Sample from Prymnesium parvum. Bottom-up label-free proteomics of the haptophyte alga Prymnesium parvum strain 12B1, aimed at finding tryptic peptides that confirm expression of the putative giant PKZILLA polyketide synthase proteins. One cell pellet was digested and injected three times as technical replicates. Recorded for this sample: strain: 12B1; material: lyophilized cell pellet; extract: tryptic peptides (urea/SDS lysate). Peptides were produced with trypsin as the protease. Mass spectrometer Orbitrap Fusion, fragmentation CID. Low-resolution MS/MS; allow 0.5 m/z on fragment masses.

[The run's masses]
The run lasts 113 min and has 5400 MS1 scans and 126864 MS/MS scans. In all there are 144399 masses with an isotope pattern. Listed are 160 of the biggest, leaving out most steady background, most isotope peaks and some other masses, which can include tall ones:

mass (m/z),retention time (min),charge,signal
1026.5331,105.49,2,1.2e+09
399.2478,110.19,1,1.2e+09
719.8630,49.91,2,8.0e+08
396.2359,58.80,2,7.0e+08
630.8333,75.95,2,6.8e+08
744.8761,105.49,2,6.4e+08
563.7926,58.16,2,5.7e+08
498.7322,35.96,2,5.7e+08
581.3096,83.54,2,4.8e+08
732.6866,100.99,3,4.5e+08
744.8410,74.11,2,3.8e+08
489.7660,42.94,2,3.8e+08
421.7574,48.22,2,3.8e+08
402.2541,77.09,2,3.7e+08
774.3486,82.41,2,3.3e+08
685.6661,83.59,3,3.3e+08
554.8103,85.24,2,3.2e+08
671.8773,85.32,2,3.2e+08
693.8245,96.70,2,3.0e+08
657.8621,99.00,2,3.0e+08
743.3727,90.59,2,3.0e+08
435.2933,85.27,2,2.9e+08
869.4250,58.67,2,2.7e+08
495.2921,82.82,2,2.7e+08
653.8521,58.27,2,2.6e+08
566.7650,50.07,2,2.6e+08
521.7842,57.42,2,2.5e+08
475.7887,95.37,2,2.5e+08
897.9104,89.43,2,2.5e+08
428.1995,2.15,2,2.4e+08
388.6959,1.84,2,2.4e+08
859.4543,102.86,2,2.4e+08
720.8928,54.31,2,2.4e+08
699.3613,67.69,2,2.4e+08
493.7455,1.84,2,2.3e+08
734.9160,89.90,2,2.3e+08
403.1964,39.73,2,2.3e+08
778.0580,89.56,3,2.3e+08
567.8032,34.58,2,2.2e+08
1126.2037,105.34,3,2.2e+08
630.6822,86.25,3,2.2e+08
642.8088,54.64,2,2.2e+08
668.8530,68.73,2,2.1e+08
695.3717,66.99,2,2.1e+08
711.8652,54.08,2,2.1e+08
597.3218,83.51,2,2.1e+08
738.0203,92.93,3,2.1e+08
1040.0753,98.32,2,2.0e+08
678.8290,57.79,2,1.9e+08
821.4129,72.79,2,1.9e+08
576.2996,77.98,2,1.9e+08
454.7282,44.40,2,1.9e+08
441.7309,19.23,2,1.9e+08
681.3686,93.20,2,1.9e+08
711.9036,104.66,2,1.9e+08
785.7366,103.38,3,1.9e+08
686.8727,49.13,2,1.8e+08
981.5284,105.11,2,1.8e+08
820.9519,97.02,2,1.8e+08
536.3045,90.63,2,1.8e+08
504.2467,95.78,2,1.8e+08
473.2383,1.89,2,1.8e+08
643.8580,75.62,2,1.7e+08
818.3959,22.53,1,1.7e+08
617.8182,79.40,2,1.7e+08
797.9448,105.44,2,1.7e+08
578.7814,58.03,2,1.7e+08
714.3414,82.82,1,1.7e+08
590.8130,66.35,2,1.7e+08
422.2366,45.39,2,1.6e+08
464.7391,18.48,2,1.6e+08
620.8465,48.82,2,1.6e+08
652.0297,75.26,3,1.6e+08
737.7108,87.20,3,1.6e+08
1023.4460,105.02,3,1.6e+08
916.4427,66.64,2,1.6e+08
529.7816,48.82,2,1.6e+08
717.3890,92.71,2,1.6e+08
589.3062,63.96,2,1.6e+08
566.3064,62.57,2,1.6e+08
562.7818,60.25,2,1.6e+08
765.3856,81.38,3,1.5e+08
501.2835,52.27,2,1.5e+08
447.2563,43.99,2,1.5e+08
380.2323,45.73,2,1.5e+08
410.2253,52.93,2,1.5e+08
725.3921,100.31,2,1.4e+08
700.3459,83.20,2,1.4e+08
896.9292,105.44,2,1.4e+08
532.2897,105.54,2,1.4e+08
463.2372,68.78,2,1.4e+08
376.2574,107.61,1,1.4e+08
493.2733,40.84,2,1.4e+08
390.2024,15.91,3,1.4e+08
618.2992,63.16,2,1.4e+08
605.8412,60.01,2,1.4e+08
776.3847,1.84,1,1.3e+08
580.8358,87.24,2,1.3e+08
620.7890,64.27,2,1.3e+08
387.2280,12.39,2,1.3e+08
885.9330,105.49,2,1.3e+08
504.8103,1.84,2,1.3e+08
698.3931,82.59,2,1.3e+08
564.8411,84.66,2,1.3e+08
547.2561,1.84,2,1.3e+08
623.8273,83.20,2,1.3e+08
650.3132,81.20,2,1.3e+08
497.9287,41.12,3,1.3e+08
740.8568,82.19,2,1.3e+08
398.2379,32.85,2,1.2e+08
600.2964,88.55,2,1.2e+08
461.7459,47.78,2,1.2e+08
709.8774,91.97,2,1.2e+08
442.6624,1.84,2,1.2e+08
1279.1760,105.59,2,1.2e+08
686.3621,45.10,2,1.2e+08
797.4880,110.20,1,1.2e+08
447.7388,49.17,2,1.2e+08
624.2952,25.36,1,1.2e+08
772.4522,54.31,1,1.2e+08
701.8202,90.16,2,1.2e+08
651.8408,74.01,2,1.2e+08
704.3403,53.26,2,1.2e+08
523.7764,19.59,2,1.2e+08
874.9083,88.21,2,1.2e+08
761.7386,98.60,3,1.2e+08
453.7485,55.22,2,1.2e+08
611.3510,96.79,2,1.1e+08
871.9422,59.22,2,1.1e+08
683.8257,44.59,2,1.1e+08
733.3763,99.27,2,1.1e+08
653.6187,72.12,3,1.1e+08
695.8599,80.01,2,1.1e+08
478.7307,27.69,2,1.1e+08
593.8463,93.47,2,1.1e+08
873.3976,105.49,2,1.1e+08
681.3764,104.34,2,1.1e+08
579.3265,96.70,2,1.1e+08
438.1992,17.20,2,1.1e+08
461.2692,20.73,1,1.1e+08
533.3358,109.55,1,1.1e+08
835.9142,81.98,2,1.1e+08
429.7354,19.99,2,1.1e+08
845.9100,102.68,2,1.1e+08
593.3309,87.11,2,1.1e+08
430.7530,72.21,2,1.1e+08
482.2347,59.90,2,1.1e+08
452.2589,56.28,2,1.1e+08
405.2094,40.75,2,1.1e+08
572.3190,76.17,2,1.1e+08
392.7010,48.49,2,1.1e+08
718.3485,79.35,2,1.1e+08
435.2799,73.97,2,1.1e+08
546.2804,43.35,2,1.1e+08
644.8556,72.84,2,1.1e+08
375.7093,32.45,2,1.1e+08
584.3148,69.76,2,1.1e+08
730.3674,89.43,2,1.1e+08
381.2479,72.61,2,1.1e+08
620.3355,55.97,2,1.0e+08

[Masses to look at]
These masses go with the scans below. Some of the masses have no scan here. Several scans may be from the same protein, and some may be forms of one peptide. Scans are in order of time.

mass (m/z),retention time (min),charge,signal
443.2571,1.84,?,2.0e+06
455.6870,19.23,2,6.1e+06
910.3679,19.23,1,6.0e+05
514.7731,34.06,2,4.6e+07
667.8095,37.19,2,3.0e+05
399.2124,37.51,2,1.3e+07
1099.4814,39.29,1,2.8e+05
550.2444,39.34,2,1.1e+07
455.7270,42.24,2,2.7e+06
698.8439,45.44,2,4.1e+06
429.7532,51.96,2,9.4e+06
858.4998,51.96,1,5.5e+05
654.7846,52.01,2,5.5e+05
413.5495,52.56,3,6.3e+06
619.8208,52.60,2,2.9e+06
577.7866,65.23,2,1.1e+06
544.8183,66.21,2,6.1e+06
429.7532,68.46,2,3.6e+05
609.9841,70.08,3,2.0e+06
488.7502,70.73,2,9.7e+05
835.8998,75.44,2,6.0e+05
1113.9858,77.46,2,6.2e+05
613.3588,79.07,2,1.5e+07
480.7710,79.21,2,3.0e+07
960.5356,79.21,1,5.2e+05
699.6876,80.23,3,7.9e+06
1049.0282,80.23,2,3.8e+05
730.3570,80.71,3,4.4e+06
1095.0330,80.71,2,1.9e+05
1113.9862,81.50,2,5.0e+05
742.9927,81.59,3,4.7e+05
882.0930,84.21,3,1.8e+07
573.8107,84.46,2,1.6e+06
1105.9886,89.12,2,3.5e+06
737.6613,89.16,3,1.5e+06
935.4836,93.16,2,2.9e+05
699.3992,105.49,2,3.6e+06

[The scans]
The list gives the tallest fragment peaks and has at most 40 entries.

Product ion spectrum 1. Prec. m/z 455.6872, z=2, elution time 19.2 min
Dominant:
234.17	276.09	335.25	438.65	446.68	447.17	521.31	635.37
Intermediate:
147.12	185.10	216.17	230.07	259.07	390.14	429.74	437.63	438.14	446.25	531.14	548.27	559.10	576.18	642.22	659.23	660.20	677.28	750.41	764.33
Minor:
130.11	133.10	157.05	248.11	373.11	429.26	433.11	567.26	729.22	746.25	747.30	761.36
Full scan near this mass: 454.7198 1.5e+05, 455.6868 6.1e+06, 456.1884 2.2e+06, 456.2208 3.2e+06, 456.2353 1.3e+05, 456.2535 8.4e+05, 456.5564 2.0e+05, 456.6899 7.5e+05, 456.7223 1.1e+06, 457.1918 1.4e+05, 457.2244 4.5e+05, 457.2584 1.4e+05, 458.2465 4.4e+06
Peak identities: 130.11: y(1)-NH3, 133.10: a(1), 147.12: y(1), 216.17: y(2)-H2O, 234.17: y(2), 248.11: a(2), 259.07: b(2)-NH3, 276.09: b(2), 335.25: y(3), 373.11: b(3)-NH3, 390.14: b(3), 446.68: parent-H2O++, 521.31: y(4), 548.27: a(4), 559.10: b(4)-NH3, 576.18: b(4), 635.37: y(5), 659.23: b(5)-H2O, 677.28: b(5), 746.25: b(6)-H2O, 750.41: y(6), 764.33: b(6)
Top candidate: C(cam)DNWTSK [0.99]
Protein: DUF6815 domain-containing protein (AB1Y20_023403, A0AB34JDR4)

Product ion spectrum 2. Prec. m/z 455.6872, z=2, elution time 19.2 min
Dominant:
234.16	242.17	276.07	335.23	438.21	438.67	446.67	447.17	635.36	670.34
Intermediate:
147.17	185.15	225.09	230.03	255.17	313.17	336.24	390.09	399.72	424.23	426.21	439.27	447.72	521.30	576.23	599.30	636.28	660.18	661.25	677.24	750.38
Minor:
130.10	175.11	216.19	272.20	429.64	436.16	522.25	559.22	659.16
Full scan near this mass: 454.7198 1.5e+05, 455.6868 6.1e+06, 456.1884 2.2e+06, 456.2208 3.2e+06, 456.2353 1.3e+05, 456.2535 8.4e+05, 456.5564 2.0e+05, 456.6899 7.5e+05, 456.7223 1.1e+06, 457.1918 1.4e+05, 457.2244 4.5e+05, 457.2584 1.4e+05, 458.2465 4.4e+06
The same precursor as scan 1 and at about the same time. The peaks in common include scan 1's b(4), b(5), y(1), y(2), y(3), y(4), y(5) and y(6).
Peak identities: 130.10: y(1)-NH3, 147.17: y(1), 216.19: y(2)-H2O, 234.16: y(2), 276.07: b(2), 335.23: y(3), 390.09: b(3), 447.17: parent-H2O++, 521.30: y(4), 522.25: y(4) iso1, 559.22: b(4)-NH3, 576.23: b(4), 635.36: y(5), 636.28: y(5) iso1, 659.16: b(5)-H2O, 660.18: b(5)-NH3, 677.24: b(5), 750.38: y(6)
Top candidate: C(cam)DNWTSK [0.99]
Protein: DUF6815 domain-containing protein (AB1Y20_023403, A0AB34JDR4)

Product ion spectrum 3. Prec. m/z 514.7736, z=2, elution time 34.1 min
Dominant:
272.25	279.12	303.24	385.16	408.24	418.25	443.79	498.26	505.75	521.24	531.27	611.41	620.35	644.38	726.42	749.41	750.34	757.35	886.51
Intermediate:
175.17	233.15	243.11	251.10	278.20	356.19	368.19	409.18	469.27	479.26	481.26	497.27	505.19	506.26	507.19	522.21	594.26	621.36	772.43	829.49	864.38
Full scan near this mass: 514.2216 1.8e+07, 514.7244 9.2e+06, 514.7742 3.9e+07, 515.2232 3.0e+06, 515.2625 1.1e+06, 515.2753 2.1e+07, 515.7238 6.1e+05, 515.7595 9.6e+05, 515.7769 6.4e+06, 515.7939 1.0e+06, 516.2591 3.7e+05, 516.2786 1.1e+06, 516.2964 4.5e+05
Peak identities: 175.17: y(1), 303.24: y(2), 368.19: b(5)-NH3, 385.16: b(5), 418.25: y(3), 443.79: y(8)++, 479.26: y(9)++, 481.26: b(6)-NH3, 498.26: b(6), 505.75: parent-H2O++, 531.27: y(4), 594.26: b(7)-NH3, 611.41: b(7), 644.38: y(5), 726.42: b(8), 772.43: y(6), 829.49: y(7), 886.51: y(8)
Top candidate: AAGGQLIDQR [0.99]
Protein: DUF6815 domain-containing protein (AB1Y20_023403, A0AB34JDR4)

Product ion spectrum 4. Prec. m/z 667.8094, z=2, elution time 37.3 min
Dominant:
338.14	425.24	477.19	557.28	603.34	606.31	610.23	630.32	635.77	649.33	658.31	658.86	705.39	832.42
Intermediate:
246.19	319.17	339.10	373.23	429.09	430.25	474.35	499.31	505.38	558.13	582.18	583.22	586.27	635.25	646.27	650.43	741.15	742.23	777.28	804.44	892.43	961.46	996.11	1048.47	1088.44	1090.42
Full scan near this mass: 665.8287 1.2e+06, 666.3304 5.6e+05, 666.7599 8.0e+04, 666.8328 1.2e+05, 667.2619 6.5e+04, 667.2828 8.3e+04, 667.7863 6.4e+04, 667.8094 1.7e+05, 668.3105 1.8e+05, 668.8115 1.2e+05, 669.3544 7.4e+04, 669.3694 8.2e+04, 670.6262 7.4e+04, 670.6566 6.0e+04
Peak identities: 319.17: y(3), 477.19: y(5), 606.31: y(6), 630.32: b(7), 658.86: parent-H2O++, 705.39: y(7), 804.44: y(8), 1048.47: y(10)
Top candidate: TGGADEVVEASGSR [0.90]
Protein: CP-type G domain-containing protein (AB1Y20_008218, A0AB34IW29)

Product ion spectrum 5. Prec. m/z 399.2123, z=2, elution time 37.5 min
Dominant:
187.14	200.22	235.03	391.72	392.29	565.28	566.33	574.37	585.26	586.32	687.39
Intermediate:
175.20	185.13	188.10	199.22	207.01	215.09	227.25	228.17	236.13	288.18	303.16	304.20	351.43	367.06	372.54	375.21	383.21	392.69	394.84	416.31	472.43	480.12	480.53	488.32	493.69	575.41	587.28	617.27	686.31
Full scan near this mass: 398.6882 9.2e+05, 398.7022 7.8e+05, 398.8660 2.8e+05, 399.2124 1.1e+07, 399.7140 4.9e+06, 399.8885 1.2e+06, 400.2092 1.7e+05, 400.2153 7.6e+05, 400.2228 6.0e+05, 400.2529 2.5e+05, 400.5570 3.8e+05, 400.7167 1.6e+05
Peak identities: none made
Top candidate: no confident match

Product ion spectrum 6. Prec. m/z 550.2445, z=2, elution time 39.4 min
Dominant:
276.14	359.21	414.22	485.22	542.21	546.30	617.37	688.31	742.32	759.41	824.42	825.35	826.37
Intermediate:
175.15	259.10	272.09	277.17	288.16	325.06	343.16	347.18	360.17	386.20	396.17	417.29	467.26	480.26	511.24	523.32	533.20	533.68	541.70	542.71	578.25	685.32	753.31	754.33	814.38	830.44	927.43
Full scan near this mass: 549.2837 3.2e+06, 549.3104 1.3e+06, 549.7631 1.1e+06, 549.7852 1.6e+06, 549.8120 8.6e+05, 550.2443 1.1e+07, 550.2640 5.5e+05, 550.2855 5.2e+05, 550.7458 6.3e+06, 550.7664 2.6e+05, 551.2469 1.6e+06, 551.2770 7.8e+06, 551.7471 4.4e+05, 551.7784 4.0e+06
Peak identities: 259.10: b(2)-NH3, 276.14: b(2), 288.16: y(5)-H2O++, 347.18: b(3), 359.21: y(3), 542.21: parent-NH3++, 578.25: b(5), 753.31: y(6), 824.42: y(7)
Top candidate: FQAC(cam)AYPDK [0.98]
Protein: DUF6815 domain-containing protein (AB1Y20_023403, A0AB34JDR4)

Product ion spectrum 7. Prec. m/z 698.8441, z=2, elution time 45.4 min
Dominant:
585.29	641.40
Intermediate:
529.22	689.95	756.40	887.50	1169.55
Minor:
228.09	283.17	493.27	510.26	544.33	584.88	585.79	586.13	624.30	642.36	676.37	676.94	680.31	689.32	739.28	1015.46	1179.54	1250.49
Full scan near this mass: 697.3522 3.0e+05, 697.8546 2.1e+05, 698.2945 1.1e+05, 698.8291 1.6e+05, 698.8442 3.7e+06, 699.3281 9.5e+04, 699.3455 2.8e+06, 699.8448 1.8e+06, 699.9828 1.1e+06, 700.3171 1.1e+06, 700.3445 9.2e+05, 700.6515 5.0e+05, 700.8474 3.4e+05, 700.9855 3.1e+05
Peak identities: 493.27: b(5)-NH3, 510.26: b(5), 544.33: y(5), 585.29: y(11)++, 641.40: y(6), 689.95: parent-H2O++, 756.40: y(7), 887.50: y(8), 1169.55: y(11), 1179.54: b(11)
Top candidate: INPGQMDPPTQAK [0.99]
Protein: DUF6815 domain-containing protein (AB1Y20_023403, A0AB34JDR4)

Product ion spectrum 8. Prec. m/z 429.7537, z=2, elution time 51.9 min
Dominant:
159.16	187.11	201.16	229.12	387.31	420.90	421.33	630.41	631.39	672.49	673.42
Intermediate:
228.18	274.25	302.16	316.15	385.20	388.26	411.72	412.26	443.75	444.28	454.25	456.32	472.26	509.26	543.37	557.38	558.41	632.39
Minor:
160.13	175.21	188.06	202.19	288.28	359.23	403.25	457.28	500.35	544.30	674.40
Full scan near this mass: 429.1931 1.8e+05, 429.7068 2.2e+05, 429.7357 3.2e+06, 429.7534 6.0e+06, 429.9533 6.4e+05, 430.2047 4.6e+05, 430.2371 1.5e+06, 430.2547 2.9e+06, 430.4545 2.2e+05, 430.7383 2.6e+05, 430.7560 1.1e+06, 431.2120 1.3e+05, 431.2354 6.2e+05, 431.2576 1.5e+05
Peak identities: 159.16: a(2), 175.21: y(1), 187.11: b(2), 302.16: b(3), 359.23: b(4), 387.31: y(3), 388.26: y(3) iso1, 420.90: parent-H2O++, 444.28: a(5), 454.25: b(5)-H2O, 472.26: b(5), 500.35: y(4), 557.38: y(5), 558.41: y(5) iso1, 672.49: y(6), 673.42: y(6) iso1
Top candidate: SVDGIIVR [0.90]
Protein: DUF6815 domain-containing protein (AB1Y20_023403, A0AB34JDR4)

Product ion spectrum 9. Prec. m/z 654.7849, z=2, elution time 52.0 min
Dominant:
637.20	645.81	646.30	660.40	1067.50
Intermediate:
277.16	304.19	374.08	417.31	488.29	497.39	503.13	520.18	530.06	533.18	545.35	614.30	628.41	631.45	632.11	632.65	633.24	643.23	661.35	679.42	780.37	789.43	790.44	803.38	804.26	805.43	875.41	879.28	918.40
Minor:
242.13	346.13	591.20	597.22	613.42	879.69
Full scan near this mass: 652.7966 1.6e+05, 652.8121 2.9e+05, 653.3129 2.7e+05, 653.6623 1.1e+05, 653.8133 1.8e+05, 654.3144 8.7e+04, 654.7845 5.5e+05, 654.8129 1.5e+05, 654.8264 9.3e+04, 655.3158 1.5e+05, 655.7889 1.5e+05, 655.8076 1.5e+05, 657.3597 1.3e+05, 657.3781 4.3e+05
Peak identities: none made
Top candidate: none found

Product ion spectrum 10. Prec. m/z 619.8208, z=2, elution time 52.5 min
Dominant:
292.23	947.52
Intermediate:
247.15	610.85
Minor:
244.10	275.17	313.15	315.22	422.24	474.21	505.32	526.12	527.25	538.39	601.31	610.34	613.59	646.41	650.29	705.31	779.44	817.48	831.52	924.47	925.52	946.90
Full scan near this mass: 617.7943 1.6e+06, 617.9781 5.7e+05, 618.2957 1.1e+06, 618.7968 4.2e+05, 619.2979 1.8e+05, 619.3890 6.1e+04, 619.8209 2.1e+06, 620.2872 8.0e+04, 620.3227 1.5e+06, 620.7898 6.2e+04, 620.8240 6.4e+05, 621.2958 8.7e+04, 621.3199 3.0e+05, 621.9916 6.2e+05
Peak identities: 275.17: b(2)-NH3, 292.23: b(2), 422.24: y(4), 474.21: y(9)++, 610.85: parent-H2O++, 779.44: y(7), 817.48: b(7), 947.52: y(9)
Top candidate: YKPAEIDGFAK [0.99]
Protein: DUF6815 domain-containing protein (AB1Y20_023403, A0AB34JDR4)

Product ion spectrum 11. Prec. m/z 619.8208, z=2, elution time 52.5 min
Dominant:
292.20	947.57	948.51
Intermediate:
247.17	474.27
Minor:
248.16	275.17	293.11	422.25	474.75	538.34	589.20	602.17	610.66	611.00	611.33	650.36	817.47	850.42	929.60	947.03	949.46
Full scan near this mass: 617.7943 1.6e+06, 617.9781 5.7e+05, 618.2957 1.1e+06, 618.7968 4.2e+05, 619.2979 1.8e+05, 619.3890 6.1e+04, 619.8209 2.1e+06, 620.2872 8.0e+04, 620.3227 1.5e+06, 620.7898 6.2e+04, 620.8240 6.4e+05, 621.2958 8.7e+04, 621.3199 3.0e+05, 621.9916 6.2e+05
Same precursor as scan 10 and at about the same time. The peaks in common include scan 10's b(2), b(7), y(4), y(9) and y(9)++.
Peak identities: 275.17: b(2)-NH3, 292.20: b(2), 422.25: y(4), 474.27: y(9)++, 817.47: b(7), 947.57: y(9), 948.51: y(9) iso1
Top candidate: YKPAEIDGFAK [0.99]
Protein: DUF6815 domain-containing protein (AB1Y20_023403, A0AB34JDR4)

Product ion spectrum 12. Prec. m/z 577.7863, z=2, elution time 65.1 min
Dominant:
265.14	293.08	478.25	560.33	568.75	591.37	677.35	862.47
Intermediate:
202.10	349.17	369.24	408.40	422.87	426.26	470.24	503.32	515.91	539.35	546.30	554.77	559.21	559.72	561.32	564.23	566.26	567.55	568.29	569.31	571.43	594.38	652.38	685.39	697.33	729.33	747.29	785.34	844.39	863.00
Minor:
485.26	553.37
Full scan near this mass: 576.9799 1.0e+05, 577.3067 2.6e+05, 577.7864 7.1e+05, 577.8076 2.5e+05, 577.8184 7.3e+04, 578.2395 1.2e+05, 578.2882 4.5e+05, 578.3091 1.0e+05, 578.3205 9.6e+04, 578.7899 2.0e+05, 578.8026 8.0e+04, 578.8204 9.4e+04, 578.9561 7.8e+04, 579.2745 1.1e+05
Peak identities: 349.17: b(4), 478.25: y(3) or b(5), 568.75: parent-H2O++, 677.35: y(5) or b(7)
Top candidate: M(ox)GSGEAKRFR [0.35] / other [0.65]
Protein: G-patch domain-containing protein (AB1Y20_022648, A0AB34JK86), if the peptide is right

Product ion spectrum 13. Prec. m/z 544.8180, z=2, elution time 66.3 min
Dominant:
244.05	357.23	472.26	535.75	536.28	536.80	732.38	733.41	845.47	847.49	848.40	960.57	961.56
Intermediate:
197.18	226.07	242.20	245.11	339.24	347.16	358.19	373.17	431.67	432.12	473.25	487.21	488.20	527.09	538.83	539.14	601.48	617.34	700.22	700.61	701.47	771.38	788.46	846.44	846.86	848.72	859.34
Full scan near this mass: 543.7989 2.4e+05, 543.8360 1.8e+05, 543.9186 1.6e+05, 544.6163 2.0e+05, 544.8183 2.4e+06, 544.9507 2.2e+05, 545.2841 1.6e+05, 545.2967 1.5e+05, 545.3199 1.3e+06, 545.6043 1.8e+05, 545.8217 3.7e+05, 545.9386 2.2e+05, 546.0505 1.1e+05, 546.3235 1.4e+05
Peak identities: 226.07: y(2)-H2O, 242.20: b(2), 244.05: y(2), 339.24: y(3)-H2O, 357.23: y(3), 358.19: y(3) iso1, 472.26: y(4), 473.25: y(4) iso1, 536.28: parent-H2O++, 536.80: parent-NH3++, 617.34: b(5), 732.38: b(6), 733.41: b(6) iso1, 845.47: b(7), 846.44: b(7) iso1, 847.49: y(7), 848.40: y(7) iso1, 960.57: y(8), 961.56: y(8) iso1
Top candidate: KLFVEDLPK [0.99]
Protein: DUF6815 domain-containing protein (AB1Y20_023403, A0AB34JDR4)

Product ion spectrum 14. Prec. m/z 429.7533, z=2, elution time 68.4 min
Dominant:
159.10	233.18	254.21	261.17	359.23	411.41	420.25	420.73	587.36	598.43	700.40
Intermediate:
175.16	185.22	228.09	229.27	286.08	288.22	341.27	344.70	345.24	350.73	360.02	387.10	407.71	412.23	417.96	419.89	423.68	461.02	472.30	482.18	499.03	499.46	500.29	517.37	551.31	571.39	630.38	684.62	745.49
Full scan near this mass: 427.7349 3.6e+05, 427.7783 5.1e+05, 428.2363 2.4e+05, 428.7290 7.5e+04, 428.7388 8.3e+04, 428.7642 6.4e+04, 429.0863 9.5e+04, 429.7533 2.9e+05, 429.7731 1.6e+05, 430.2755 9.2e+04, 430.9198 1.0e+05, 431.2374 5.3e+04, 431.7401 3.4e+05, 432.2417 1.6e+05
Peak identities: 159.10: b(2), 175.16: y(1), 254.21: b(3)-H2O, 288.22: y(2), 341.27: y(3)-H2O, 350.73: y(6)++, 359.23: y(3), 387.10: b(4), 420.73: parent-H2O++, 472.30: y(4), 482.18: b(5)-H2O, 500.29: b(5), 571.39: b(6), 587.36: y(5), 700.40: y(6)
Top candidate: ASLDLALR [0.98]
Protein: Uncharacterized protein (AB1Y20_013653, A0AB34IJ93)

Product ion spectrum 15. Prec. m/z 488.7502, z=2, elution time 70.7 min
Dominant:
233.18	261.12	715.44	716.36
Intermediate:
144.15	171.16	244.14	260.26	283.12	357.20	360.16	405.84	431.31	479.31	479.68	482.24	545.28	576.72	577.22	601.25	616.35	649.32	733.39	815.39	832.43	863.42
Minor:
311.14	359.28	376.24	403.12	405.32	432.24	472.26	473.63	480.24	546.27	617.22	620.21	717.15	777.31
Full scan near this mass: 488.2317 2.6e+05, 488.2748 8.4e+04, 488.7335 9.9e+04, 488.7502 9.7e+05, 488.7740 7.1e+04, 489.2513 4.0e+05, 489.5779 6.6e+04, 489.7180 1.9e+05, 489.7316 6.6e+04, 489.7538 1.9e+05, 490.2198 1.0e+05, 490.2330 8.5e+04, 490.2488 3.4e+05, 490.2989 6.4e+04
Peak identities: 233.18: a(2), 244.14: y(2), 261.12: b(2), 357.20: y(3), 376.24: b(3), 472.26: y(4), 479.68: parent-H2O++, 601.25: y(5), 620.21: b(5), 715.44: b(6)-H2O, 716.36: y(6), 733.39: b(6), 863.42: y(7)
Top candidate: LFDEDLPK [0.99]
Protein: a variant or close relative of DUF6815 domain-containing protein (AB1Y20_023403, A0AB34JDR4)

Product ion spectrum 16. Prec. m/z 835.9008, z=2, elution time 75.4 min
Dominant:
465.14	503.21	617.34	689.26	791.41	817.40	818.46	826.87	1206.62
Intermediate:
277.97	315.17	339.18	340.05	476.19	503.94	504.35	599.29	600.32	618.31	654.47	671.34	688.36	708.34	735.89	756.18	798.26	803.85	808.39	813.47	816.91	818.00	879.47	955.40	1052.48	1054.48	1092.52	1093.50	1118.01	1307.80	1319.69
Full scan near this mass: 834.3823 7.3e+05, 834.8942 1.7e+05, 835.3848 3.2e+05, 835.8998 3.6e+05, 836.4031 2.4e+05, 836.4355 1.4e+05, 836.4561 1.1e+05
Peak identities: 465.14: b(4), 599.29: y(5)-H2O, 600.32: y(5)-NH3, 617.34: y(5), 654.47: y(11)++, 735.89: y(12)++, 826.87: parent-H2O++, 879.47: y(7), 955.40: b(8), 1054.48: b(9), 1092.52: y(9)-NH3, 1206.62: y(10), 1307.80: y(11)
Top candidate: SLYTPTEYVQENAR [0.99]
Protein: Nucleic acid-binding protein asmtl (AB1Y20_006874, A0AB34IZ88)

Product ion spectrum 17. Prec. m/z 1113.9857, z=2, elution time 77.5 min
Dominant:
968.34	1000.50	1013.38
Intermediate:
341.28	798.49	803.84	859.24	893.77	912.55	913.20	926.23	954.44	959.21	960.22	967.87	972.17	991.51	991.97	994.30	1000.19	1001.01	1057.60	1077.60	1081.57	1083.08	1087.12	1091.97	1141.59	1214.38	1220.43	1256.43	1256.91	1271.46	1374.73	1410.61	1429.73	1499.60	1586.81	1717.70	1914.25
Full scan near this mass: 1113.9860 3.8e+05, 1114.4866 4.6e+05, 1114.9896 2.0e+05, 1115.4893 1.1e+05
Peak identities: 798.49: y(6), 859.24: y(14)++, 912.55: y(7), 954.44: b(9)-NH3, 991.51: y(17)-H2O++, 1000.50: y(17)++, 1013.38: y(8), 1057.60: y(18)++, 1141.59: y(9), 1214.38: b(11), 1256.43: y(10), 1429.73: b(13), 1499.60: y(12), 1586.81: y(13), 1717.70: y(14)
Top candidate: INPGQMSNEDQTNFDTLM(ox)R [0.99]
Protein: DUF6815 domain-containing protein (AB1Y20_023403, A0AB34JDR4)

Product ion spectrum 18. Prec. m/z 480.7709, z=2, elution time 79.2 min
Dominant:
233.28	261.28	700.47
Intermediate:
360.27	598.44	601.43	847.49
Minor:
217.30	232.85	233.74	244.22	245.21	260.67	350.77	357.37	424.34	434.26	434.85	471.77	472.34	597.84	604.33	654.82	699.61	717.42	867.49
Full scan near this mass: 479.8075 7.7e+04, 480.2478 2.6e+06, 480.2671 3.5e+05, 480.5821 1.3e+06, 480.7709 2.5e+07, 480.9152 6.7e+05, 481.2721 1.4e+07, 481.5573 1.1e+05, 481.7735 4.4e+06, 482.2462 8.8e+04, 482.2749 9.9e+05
Relative to scan 13, this peptide measures about 128.09 Da lighter. Recurring here: that scan's y(2), y(3) and y(7). Shifted by that mass: that scan's b(6) to 604.33 (b(5) here), b(7) to 717.42 (b(6) here).
Peak identities: 233.28: a(2), 244.22: y(2), 261.28: b(2), 357.37: y(3), 360.27: b(3), 601.43: y(5), 604.33: b(5), 700.47: y(6), 717.42: b(6), 847.49: y(7)
Top candidate: LFVEDLPK [0.99]
Protein: DUF6815 domain-containing protein (AB1Y20_023403, A0AB34JDR4)

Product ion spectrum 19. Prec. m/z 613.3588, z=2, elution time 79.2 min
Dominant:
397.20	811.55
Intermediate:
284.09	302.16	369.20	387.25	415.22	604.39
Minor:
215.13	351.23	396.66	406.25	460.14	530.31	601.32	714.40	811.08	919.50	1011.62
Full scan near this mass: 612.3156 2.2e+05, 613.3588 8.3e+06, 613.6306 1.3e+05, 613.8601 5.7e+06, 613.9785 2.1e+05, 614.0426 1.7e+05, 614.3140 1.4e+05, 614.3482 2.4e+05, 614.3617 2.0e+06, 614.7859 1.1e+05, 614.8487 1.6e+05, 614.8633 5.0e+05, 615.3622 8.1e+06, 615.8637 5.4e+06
Peak identities: 215.13: b(2), 284.09: b(3)-H2O, 302.16: b(3), 387.25: a(4), 397.20: b(4)-H2O, 406.25: y(8)++, 415.22: b(4), 530.31: y(5), 601.32: y(6), 604.39: parent-H2O++, 811.55: y(8), 1011.62: y(10)
Top candidate: VDSIPIANGVIK [0.99]
Protein: DUF6815 domain-containing protein (AB1Y20_023403, A0AB34JDR4)

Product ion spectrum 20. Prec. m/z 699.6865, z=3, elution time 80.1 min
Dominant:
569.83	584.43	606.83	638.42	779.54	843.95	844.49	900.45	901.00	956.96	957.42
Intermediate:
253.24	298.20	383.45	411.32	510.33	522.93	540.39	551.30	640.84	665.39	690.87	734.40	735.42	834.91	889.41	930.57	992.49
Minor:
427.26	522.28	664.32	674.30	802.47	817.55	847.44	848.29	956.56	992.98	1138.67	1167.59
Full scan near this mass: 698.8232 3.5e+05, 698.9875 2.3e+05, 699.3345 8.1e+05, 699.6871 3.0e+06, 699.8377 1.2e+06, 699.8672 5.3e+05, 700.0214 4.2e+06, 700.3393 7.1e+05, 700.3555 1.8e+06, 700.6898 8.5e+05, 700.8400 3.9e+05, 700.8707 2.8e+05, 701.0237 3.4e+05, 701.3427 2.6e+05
Peak identities: 298.20: b(3), 411.32: b(4), 522.28: b(5)-H2O, 540.39: b(5), 584.43: y(12)++, 638.42: y(18)+++, 640.84: y(13)++, 779.54: y(15)++, 802.47: y(9)-NH3, 817.55: b(7), 834.91: y(16)-H2O++, 843.95: y(16)++, 900.45: y(17)++, 930.57: b(8), 956.56: y(10), 956.96: y(18)++, 992.49: y(19)++, 1167.59: y(12)
Top candidate: LALIEYNIPNHESGVGGADK [0.90]
Protein: DUF6815 domain-containing protein (AB1Y20_023403, A0AB34JDR4)

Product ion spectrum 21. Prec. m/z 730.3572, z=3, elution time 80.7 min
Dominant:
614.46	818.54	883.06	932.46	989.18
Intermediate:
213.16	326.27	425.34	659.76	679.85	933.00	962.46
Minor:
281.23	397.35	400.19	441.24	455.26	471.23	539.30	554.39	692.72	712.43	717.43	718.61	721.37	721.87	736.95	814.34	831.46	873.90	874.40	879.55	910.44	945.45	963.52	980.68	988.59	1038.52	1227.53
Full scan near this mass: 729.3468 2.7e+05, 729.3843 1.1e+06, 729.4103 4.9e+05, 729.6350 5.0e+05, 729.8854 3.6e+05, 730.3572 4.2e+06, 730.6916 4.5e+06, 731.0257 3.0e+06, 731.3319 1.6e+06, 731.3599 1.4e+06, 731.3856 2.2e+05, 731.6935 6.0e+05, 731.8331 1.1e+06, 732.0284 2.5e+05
Peak identities: 326.27: b(3), 397.35: a(4), 425.34: b(4), 539.30: y(5), 554.39: b(5), 614.46: y(12)++, 659.76: y(18)+++, 679.85: y(13)++, 717.43: b(6), 718.61: b(6) iso1, 736.95: y(14)++, 818.54: y(15)++, 831.46: b(7), 879.55: y(9), 883.06: y(16)++ or b(17)++, 932.46: y(17)++, 945.45: b(8)-NH3, 962.46: b(8), 963.52: b(8) iso1, 989.18: y(18)++, 1038.52: y(19)++
Top candidate: IVLVEYNMPNHPSGVGGYDK [0.99]
Protein: DUF6815 domain-containing protein (AB1Y20_023403, A0AB34JDR4)

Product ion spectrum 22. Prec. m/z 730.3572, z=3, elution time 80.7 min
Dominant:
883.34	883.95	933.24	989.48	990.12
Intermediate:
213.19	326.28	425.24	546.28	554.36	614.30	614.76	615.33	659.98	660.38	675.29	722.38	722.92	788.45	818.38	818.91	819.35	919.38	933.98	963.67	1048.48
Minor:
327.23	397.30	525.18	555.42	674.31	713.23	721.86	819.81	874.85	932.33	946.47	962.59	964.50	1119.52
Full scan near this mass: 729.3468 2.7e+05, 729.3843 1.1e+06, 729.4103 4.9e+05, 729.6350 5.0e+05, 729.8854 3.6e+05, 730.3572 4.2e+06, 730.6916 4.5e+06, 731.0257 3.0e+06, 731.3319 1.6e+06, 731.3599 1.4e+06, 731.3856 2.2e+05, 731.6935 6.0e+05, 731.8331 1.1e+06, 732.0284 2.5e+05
The same precursor as scan 21 and at about the same time. The peaks in common include scan 21's b(3), b(5), b(8), y(12)++, y(15)++, y(17)++ and y(18)+++.
Peak identities: 213.19: b(2), 326.28: b(3), 397.30: a(4), 554.36: b(5), 614.30: y(12)++, 659.98: y(18)+++, 818.38: y(15)++, 883.34: y(16)++ or b(17)++, 932.33: y(17)++, 962.59: b(8)
Top candidate: IVLVEYNMPNHPSGVGGYDK [0.90]
Protein: DUF6815 domain-containing protein (AB1Y20_023403, A0AB34JDR4)

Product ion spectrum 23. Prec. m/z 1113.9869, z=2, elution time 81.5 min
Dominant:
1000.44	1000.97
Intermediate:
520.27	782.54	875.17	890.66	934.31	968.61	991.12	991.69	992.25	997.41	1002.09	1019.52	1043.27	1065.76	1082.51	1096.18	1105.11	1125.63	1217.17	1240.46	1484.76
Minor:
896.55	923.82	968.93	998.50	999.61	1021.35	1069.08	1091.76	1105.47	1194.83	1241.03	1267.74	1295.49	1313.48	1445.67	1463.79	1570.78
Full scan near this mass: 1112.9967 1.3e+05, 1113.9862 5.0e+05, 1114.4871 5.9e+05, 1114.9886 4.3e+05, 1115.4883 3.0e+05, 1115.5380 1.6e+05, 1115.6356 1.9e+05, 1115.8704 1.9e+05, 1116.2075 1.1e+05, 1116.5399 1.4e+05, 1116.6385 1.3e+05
Peak identities: 520.27: y(4), 782.54: y(6), 896.55: y(7), 997.41: y(8), 998.50: y(8) iso1, 1000.44: y(17)++, 1105.11: parent-H2O++, 1125.63: y(9), 1240.46: y(10), 1313.48: b(12)-H2O, 1445.67: b(13), 1570.78: y(13)
Top candidate: INPGQM(ox)SNEDQTNFDTLMR [0.99]
Protein: DUF6815 domain-containing protein (AB1Y20_023403, A0AB34JDR4)

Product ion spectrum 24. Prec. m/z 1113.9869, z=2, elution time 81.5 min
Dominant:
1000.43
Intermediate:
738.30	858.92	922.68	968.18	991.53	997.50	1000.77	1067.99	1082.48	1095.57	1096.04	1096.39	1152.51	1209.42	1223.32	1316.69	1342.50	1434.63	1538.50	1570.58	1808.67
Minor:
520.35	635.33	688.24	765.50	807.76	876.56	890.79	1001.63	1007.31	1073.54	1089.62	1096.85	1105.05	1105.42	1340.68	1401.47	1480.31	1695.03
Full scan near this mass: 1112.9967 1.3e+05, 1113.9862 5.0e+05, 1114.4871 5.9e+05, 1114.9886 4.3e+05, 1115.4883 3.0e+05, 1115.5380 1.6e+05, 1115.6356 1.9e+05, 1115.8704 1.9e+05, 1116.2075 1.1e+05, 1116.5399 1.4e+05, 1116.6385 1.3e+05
The same precursor as scan 23 and at about the same time. The peaks in common include scan 23's y(4), y(8), y(13) and y(17)++.
Peak identities: 520.35: y(4), 635.33: y(5), 997.50: y(8), 1000.43: y(17)++, 1105.05: parent-H2O++, 1570.58: y(13), 1808.67: b(16)
Top candidate: INPGQM(ox)SNEDQTNFDTLMR [0.90]
Protein: DUF6815 domain-containing protein (AB1Y20_023403, A0AB34JDR4)

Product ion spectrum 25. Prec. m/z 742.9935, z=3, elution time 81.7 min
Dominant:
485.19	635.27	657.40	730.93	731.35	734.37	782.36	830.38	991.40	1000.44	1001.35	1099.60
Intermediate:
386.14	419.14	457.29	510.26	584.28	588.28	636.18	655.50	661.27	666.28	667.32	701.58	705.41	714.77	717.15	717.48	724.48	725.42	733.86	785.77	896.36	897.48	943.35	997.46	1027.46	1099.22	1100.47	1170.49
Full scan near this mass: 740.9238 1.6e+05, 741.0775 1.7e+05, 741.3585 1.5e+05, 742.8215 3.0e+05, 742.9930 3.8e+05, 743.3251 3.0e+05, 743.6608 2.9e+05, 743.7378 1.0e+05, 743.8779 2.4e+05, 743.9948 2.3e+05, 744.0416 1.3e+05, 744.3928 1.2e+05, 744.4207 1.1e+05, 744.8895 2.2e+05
The same neutral mass as scan 23, in a different charge state and at about the same time. The peaks in common include that scan's y(6), y(7), y(8) and y(17)++.
Peak identities: 419.14: y(3), 485.19: b(9)-H2O++, 510.26: b(5), 635.27: y(5), 636.18: y(5) iso1, 657.40: b(12)-H2O++ or b(6), 666.28: b(12)++, 782.36: y(6), 785.77: y(13)++, 830.38: a(8), 896.36: y(7), 991.40: y(17)-H2O++, 997.46: y(8), 1000.44: y(17)++
Top candidate: INPGQM(ox)SNEDQTNFDTLMR [0.90]
Protein: DUF6815 domain-containing protein (AB1Y20_023403, A0AB34JDR4)

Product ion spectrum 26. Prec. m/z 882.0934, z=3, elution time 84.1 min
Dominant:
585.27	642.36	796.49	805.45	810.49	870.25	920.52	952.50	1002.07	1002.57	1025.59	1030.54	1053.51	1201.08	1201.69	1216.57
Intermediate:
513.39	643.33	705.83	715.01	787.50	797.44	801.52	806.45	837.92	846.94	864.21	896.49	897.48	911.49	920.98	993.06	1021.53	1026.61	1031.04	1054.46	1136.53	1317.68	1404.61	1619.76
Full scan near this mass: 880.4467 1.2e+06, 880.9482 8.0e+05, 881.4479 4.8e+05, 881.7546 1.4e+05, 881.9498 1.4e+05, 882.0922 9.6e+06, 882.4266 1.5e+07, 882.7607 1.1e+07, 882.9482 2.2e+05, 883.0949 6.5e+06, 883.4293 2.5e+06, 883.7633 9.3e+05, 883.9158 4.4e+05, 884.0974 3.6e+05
Peak identities: none made
Top candidate: none found

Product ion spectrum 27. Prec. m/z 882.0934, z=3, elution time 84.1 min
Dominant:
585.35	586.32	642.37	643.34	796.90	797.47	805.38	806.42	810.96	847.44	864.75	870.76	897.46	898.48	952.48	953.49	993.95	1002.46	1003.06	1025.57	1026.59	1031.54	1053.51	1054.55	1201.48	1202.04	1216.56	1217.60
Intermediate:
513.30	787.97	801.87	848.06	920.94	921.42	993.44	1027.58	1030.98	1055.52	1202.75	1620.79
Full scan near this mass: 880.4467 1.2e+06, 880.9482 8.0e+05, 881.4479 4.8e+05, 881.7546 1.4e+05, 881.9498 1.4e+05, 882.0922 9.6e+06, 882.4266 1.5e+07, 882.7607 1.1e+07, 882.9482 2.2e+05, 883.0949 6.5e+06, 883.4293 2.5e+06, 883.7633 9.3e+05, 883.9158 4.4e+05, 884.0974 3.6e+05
Peak identities: 513.30: b(11)++, 585.35: y(5), 642.37: y(6), 643.34: y(6) iso1, 796.90: b(17)++, 805.38: y(7), 920.94: b(19)++, 952.48: y(8), 993.44: b(20)-H2O++ or b(20)-NH3++, 1002.46: b(20)++, 1025.57: b(11), 1030.98: b(21)++, 1053.51: y(9), 1054.55: y(9) iso1, 1201.48: b(24)++, 1202.04: y(24)++, 1216.56: y(10)
Top candidate: KP(ox)ADGGISAVLGTGSTYTFYGPDEPK [0.30] / other [0.70]
Protein: DUF6815 domain-containing protein (AB1Y20_023403, A0AB34JDR4), if the peptide is right

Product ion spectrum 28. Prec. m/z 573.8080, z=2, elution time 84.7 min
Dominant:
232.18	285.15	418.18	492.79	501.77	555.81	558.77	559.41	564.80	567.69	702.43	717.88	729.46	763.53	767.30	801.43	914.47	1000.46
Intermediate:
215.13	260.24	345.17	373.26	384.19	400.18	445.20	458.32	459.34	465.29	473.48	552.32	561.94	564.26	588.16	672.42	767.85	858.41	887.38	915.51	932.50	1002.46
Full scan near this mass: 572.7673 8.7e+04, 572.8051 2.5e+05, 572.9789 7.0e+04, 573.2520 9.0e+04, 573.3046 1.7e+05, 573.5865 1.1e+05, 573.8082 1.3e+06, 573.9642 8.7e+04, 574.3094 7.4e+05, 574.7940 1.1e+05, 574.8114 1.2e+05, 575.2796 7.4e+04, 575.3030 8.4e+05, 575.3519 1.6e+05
Peak identities: 232.18: b(3), 260.24: y(2), 373.26: y(3), 400.18: b(5)-H2O, 418.18: b(5), 458.32: y(8)++, 492.79: y(9)-H2O++, 501.77: y(9)++, 559.41: y(4), 564.80: parent-H2O++, 588.16: b(7), 672.42: y(5), 729.46: y(6), 858.41: y(7), 887.38: b(9), 915.51: y(8), 1000.46: b(10), 1002.46: y(9)
Top candidate: GSSGEGIWIIK [0.99]
Protein: DUF6815 domain-containing protein (AB1Y20_023403, A0AB34JDR4)

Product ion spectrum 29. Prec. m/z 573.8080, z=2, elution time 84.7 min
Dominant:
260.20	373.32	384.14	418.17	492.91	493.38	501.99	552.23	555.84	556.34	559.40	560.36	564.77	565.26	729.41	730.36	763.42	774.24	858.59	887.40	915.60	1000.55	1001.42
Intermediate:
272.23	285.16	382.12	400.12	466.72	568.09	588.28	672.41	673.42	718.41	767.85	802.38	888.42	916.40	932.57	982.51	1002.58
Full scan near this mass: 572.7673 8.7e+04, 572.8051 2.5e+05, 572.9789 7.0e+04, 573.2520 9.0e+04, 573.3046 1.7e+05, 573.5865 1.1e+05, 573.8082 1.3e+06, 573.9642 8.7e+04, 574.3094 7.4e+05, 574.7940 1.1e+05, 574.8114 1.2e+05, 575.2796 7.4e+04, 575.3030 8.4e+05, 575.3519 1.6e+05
The same precursor as scan 28 and at about the same time. Recurring here: that scan's y(3), y(4), y(5), y(6), y(7), y(8), y(9) and y(9)++.
Peak identities: 260.20: y(2), 373.32: y(3), 400.12: b(5)-H2O, 418.17: b(5), 501.99: y(9)++, 559.40: y(4), 560.36: y(4) iso1, 564.77: parent-H2O++, 588.28: b(7), 672.41: y(5), 729.41: y(6), 730.36: y(6) iso1, 774.24: b(8), 858.59: y(7), 887.40: b(9), 888.42: b(9) iso1, 915.60: y(8), 982.51: b(10)-H2O, 1000.55: b(10), 1001.42: b(10) iso1, 1002.58: y(9)
Top candidate: GSSGEGIWIIK [0.99]
Protein: DUF6815 domain-containing protein (AB1Y20_023403, A0AB34JDR4)

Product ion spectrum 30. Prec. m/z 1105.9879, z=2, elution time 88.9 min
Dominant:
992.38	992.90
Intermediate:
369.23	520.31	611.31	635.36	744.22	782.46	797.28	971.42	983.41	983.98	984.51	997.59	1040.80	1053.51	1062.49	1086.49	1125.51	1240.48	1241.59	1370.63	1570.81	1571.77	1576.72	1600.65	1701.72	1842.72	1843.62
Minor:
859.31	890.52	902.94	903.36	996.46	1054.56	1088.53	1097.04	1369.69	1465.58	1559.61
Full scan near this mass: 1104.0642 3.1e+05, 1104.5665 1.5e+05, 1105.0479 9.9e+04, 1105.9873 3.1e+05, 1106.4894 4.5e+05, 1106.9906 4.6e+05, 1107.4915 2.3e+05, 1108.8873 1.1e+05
Relative to scan 17, this peptide measures about 16.00 Da lighter. Shifted by that mass: scan 17's y(6) to 782.46, y(8) to 997.59, y(9) to 1125.51, y(10) to 1240.48, y(13) to 1570.81.
Peak identities: 520.31: y(4), 635.36: y(5), 782.46: y(6), 971.42: b(9), 992.38: y(17)++, 997.59: y(8), 1086.49: b(10), 1097.04: parent-H2O++, 1125.51: y(9), 1240.48: y(10), 1241.59: y(10) iso1, 1369.69: y(11), 1465.58: y(12)-H2O, 1559.61: b(14)-NH3, 1570.81: y(13), 1571.77: y(13) iso1, 1576.72: b(14), 1701.72: y(14)
Top candidate: INPGQMSNEDQTNFDTLMR [0.99]
Protein: DUF6815 domain-containing protein (AB1Y20_023403, A0AB34JDR4)

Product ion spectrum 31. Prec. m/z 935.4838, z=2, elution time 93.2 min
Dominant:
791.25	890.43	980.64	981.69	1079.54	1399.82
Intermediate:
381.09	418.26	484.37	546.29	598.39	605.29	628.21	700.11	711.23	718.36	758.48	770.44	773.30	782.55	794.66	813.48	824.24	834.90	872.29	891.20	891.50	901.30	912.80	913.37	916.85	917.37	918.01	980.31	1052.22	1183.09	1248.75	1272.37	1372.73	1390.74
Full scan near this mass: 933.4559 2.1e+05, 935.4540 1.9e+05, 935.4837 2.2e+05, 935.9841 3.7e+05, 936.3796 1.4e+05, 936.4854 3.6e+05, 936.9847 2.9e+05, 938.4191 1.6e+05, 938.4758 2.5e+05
Peak identities: 484.37: y(4), 598.39: y(5), 628.21: b(7), 711.23: y(6), 773.30: b(8)-H2O, 782.55: y(7), 791.25: b(8), 813.48: y(16)++, 872.29: b(9)-H2O, 890.43: b(9), 980.64: y(9), 981.69: y(9) iso1, 1079.54: y(10), 1272.37: b(13)
Top candidate: EDPTGGAYVPTALNPIVR [0.90]
Protein: Kinesin-like protein (AB1Y20_014860, A0AB34JYE6)

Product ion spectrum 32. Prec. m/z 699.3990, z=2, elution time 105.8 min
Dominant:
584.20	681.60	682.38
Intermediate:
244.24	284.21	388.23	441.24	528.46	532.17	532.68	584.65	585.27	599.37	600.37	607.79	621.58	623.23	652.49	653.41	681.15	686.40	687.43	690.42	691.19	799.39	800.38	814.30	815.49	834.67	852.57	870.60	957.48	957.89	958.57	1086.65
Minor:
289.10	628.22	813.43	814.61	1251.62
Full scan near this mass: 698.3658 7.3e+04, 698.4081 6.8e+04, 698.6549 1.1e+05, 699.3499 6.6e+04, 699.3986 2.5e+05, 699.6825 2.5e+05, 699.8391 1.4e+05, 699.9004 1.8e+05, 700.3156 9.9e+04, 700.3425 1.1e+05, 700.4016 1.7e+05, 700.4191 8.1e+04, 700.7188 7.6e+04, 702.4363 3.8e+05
Peak identities: 284.21: a(3), 289.10: y(3), 388.23: y(4), 441.24: b(4), 528.46: b(5), 599.37: b(6), 600.37: y(12)++, 686.40: y(7), 690.42: parent-H2O++, 799.39: y(8), 852.57: y(9)-H2O, 870.60: y(9), 957.48: y(10), 1086.65: y(11), 1251.62: b(13)
Top candidate: TPLESALNAIVAAK [0.99]
Protein: DUF6815 domain-containing protein (AB1Y20_023403, A0AB34JDR4)

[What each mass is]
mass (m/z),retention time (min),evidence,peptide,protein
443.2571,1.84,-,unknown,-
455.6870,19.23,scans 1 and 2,C(cam)DNWTSK,DUF6815 domain-containing protein (A0AB34JDR4)
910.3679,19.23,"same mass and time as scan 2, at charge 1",C(cam)DNWTSK,DUF6815 domain-containing protein (A0AB34JDR4)
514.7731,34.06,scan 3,AAGGQLIDQR,DUF6815 domain-containing protein (A0AB34JDR4)
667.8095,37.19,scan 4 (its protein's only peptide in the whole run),TGGADEVVEASGSR,CP-type G domain-containing protein (A0AB34IW29) (rests on one peptide)
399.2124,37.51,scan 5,unknown,-
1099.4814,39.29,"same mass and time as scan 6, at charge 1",FQAC(cam)AYPDK,DUF6815 domain-containing protein (A0AB34JDR4)
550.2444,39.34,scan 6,FQAC(cam)AYPDK,DUF6815 domain-containing protein (A0AB34JDR4)
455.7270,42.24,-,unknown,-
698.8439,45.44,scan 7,INPGQMDPPTQAK,DUF6815 domain-containing protein (A0AB34JDR4)
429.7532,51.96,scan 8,SVDGIIVR,DUF6815 domain-containing protein (A0AB34JDR4)
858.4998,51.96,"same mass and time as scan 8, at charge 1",SVDGIIVR,DUF6815 domain-containing protein (A0AB34JDR4)
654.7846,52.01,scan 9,unknown,-
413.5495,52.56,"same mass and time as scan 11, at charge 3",YKPAEIDGFAK,DUF6815 domain-containing protein (A0AB34JDR4)
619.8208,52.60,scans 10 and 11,YKPAEIDGFAK,DUF6815 domain-containing protein (A0AB34JDR4)
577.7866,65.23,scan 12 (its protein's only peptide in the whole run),M(ox)GSGEAKRFR (only a guess),"G-patch domain-containing protein (A0AB34JK86), if the peptide is right (rests on one peptide)"
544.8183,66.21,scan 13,KLFVEDLPK,DUF6815 domain-containing protein (A0AB34JDR4)
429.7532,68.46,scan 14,ASLDLALR,Uncharacterized protein (A0AB34IJ93)
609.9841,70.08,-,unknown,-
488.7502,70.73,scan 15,LFDEDLPK,a variant or close relative of DUF6815 domain-containing protein (A0AB34JDR4)
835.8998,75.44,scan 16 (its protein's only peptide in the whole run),SLYTPTEYVQENAR,Nucleic acid-binding protein asmtl (A0AB34IZ88) (rests on one peptide)
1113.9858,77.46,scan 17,INPGQMSNEDQTNFDTLM(ox)R,DUF6815 domain-containing protein (A0AB34JDR4)
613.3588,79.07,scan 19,VDSIPIANGVIK,DUF6815 domain-containing protein (A0AB34JDR4)
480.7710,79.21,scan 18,LFVEDLPK,DUF6815 domain-containing protein (A0AB34JDR4)
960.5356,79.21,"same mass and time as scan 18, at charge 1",LFVEDLPK,DUF6815 domain-containing protein (A0AB34JDR4)
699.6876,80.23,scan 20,LALIEYNIPNHESGVGGADK,DUF6815 domain-containing protein (A0AB34JDR4)
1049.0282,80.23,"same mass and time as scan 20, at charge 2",LALIEYNIPNHESGVGGADK,DUF6815 domain-containing protein (A0AB34JDR4)
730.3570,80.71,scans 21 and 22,IVLVEYNMPNHPSGVGGYDK,DUF6815 domain-containing protein (A0AB34JDR4)
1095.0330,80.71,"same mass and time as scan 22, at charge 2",IVLVEYNMPNHPSGVGGYDK,DUF6815 domain-containing protein (A0AB34JDR4)
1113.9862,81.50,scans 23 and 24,INPGQM(ox)SNEDQTNFDTLMR,DUF6815 domain-containing protein (A0AB34JDR4)
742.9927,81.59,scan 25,INPGQM(ox)SNEDQTNFDTLMR,DUF6815 domain-containing protein (A0AB34JDR4)
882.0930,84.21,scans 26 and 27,KP(ox)ADGGISAVLGTGSTYTFYGPDEPK (only a guess),"DUF6815 domain-containing protein (A0AB34JDR4), if the peptide is right"
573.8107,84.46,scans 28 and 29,GSSGEGIWIIK,DUF6815 domain-containing protein (A0AB34JDR4)
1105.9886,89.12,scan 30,INPGQMSNEDQTNFDTLMR,DUF6815 domain-containing protein (A0AB34JDR4)
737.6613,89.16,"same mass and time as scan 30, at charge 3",INPGQMSNEDQTNFDTLMR,DUF6815 domain-containing protein (A0AB34JDR4)
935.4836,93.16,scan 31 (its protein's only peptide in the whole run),EDPTGGAYVPTALNPIVR,Kinesin-like protein (A0AB34JYE6) (rests on one peptide)
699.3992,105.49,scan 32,TPLESALNAIVAAK,DUF6815 domain-containing protein (A0AB34JDR4)

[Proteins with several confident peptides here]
- Scans 1, 2, 3, 6, 7, 8, 10, 11, 13, 15, 17, 18, 19, 20, 21, 22, 23, 24, 25, 28, 29, 30 and 32: 15 peptides of DUF6815 domain-containing protein (AB1Y20_023403, A0AB34JDR4) or of its close relatives. Scan 27 may belong here too.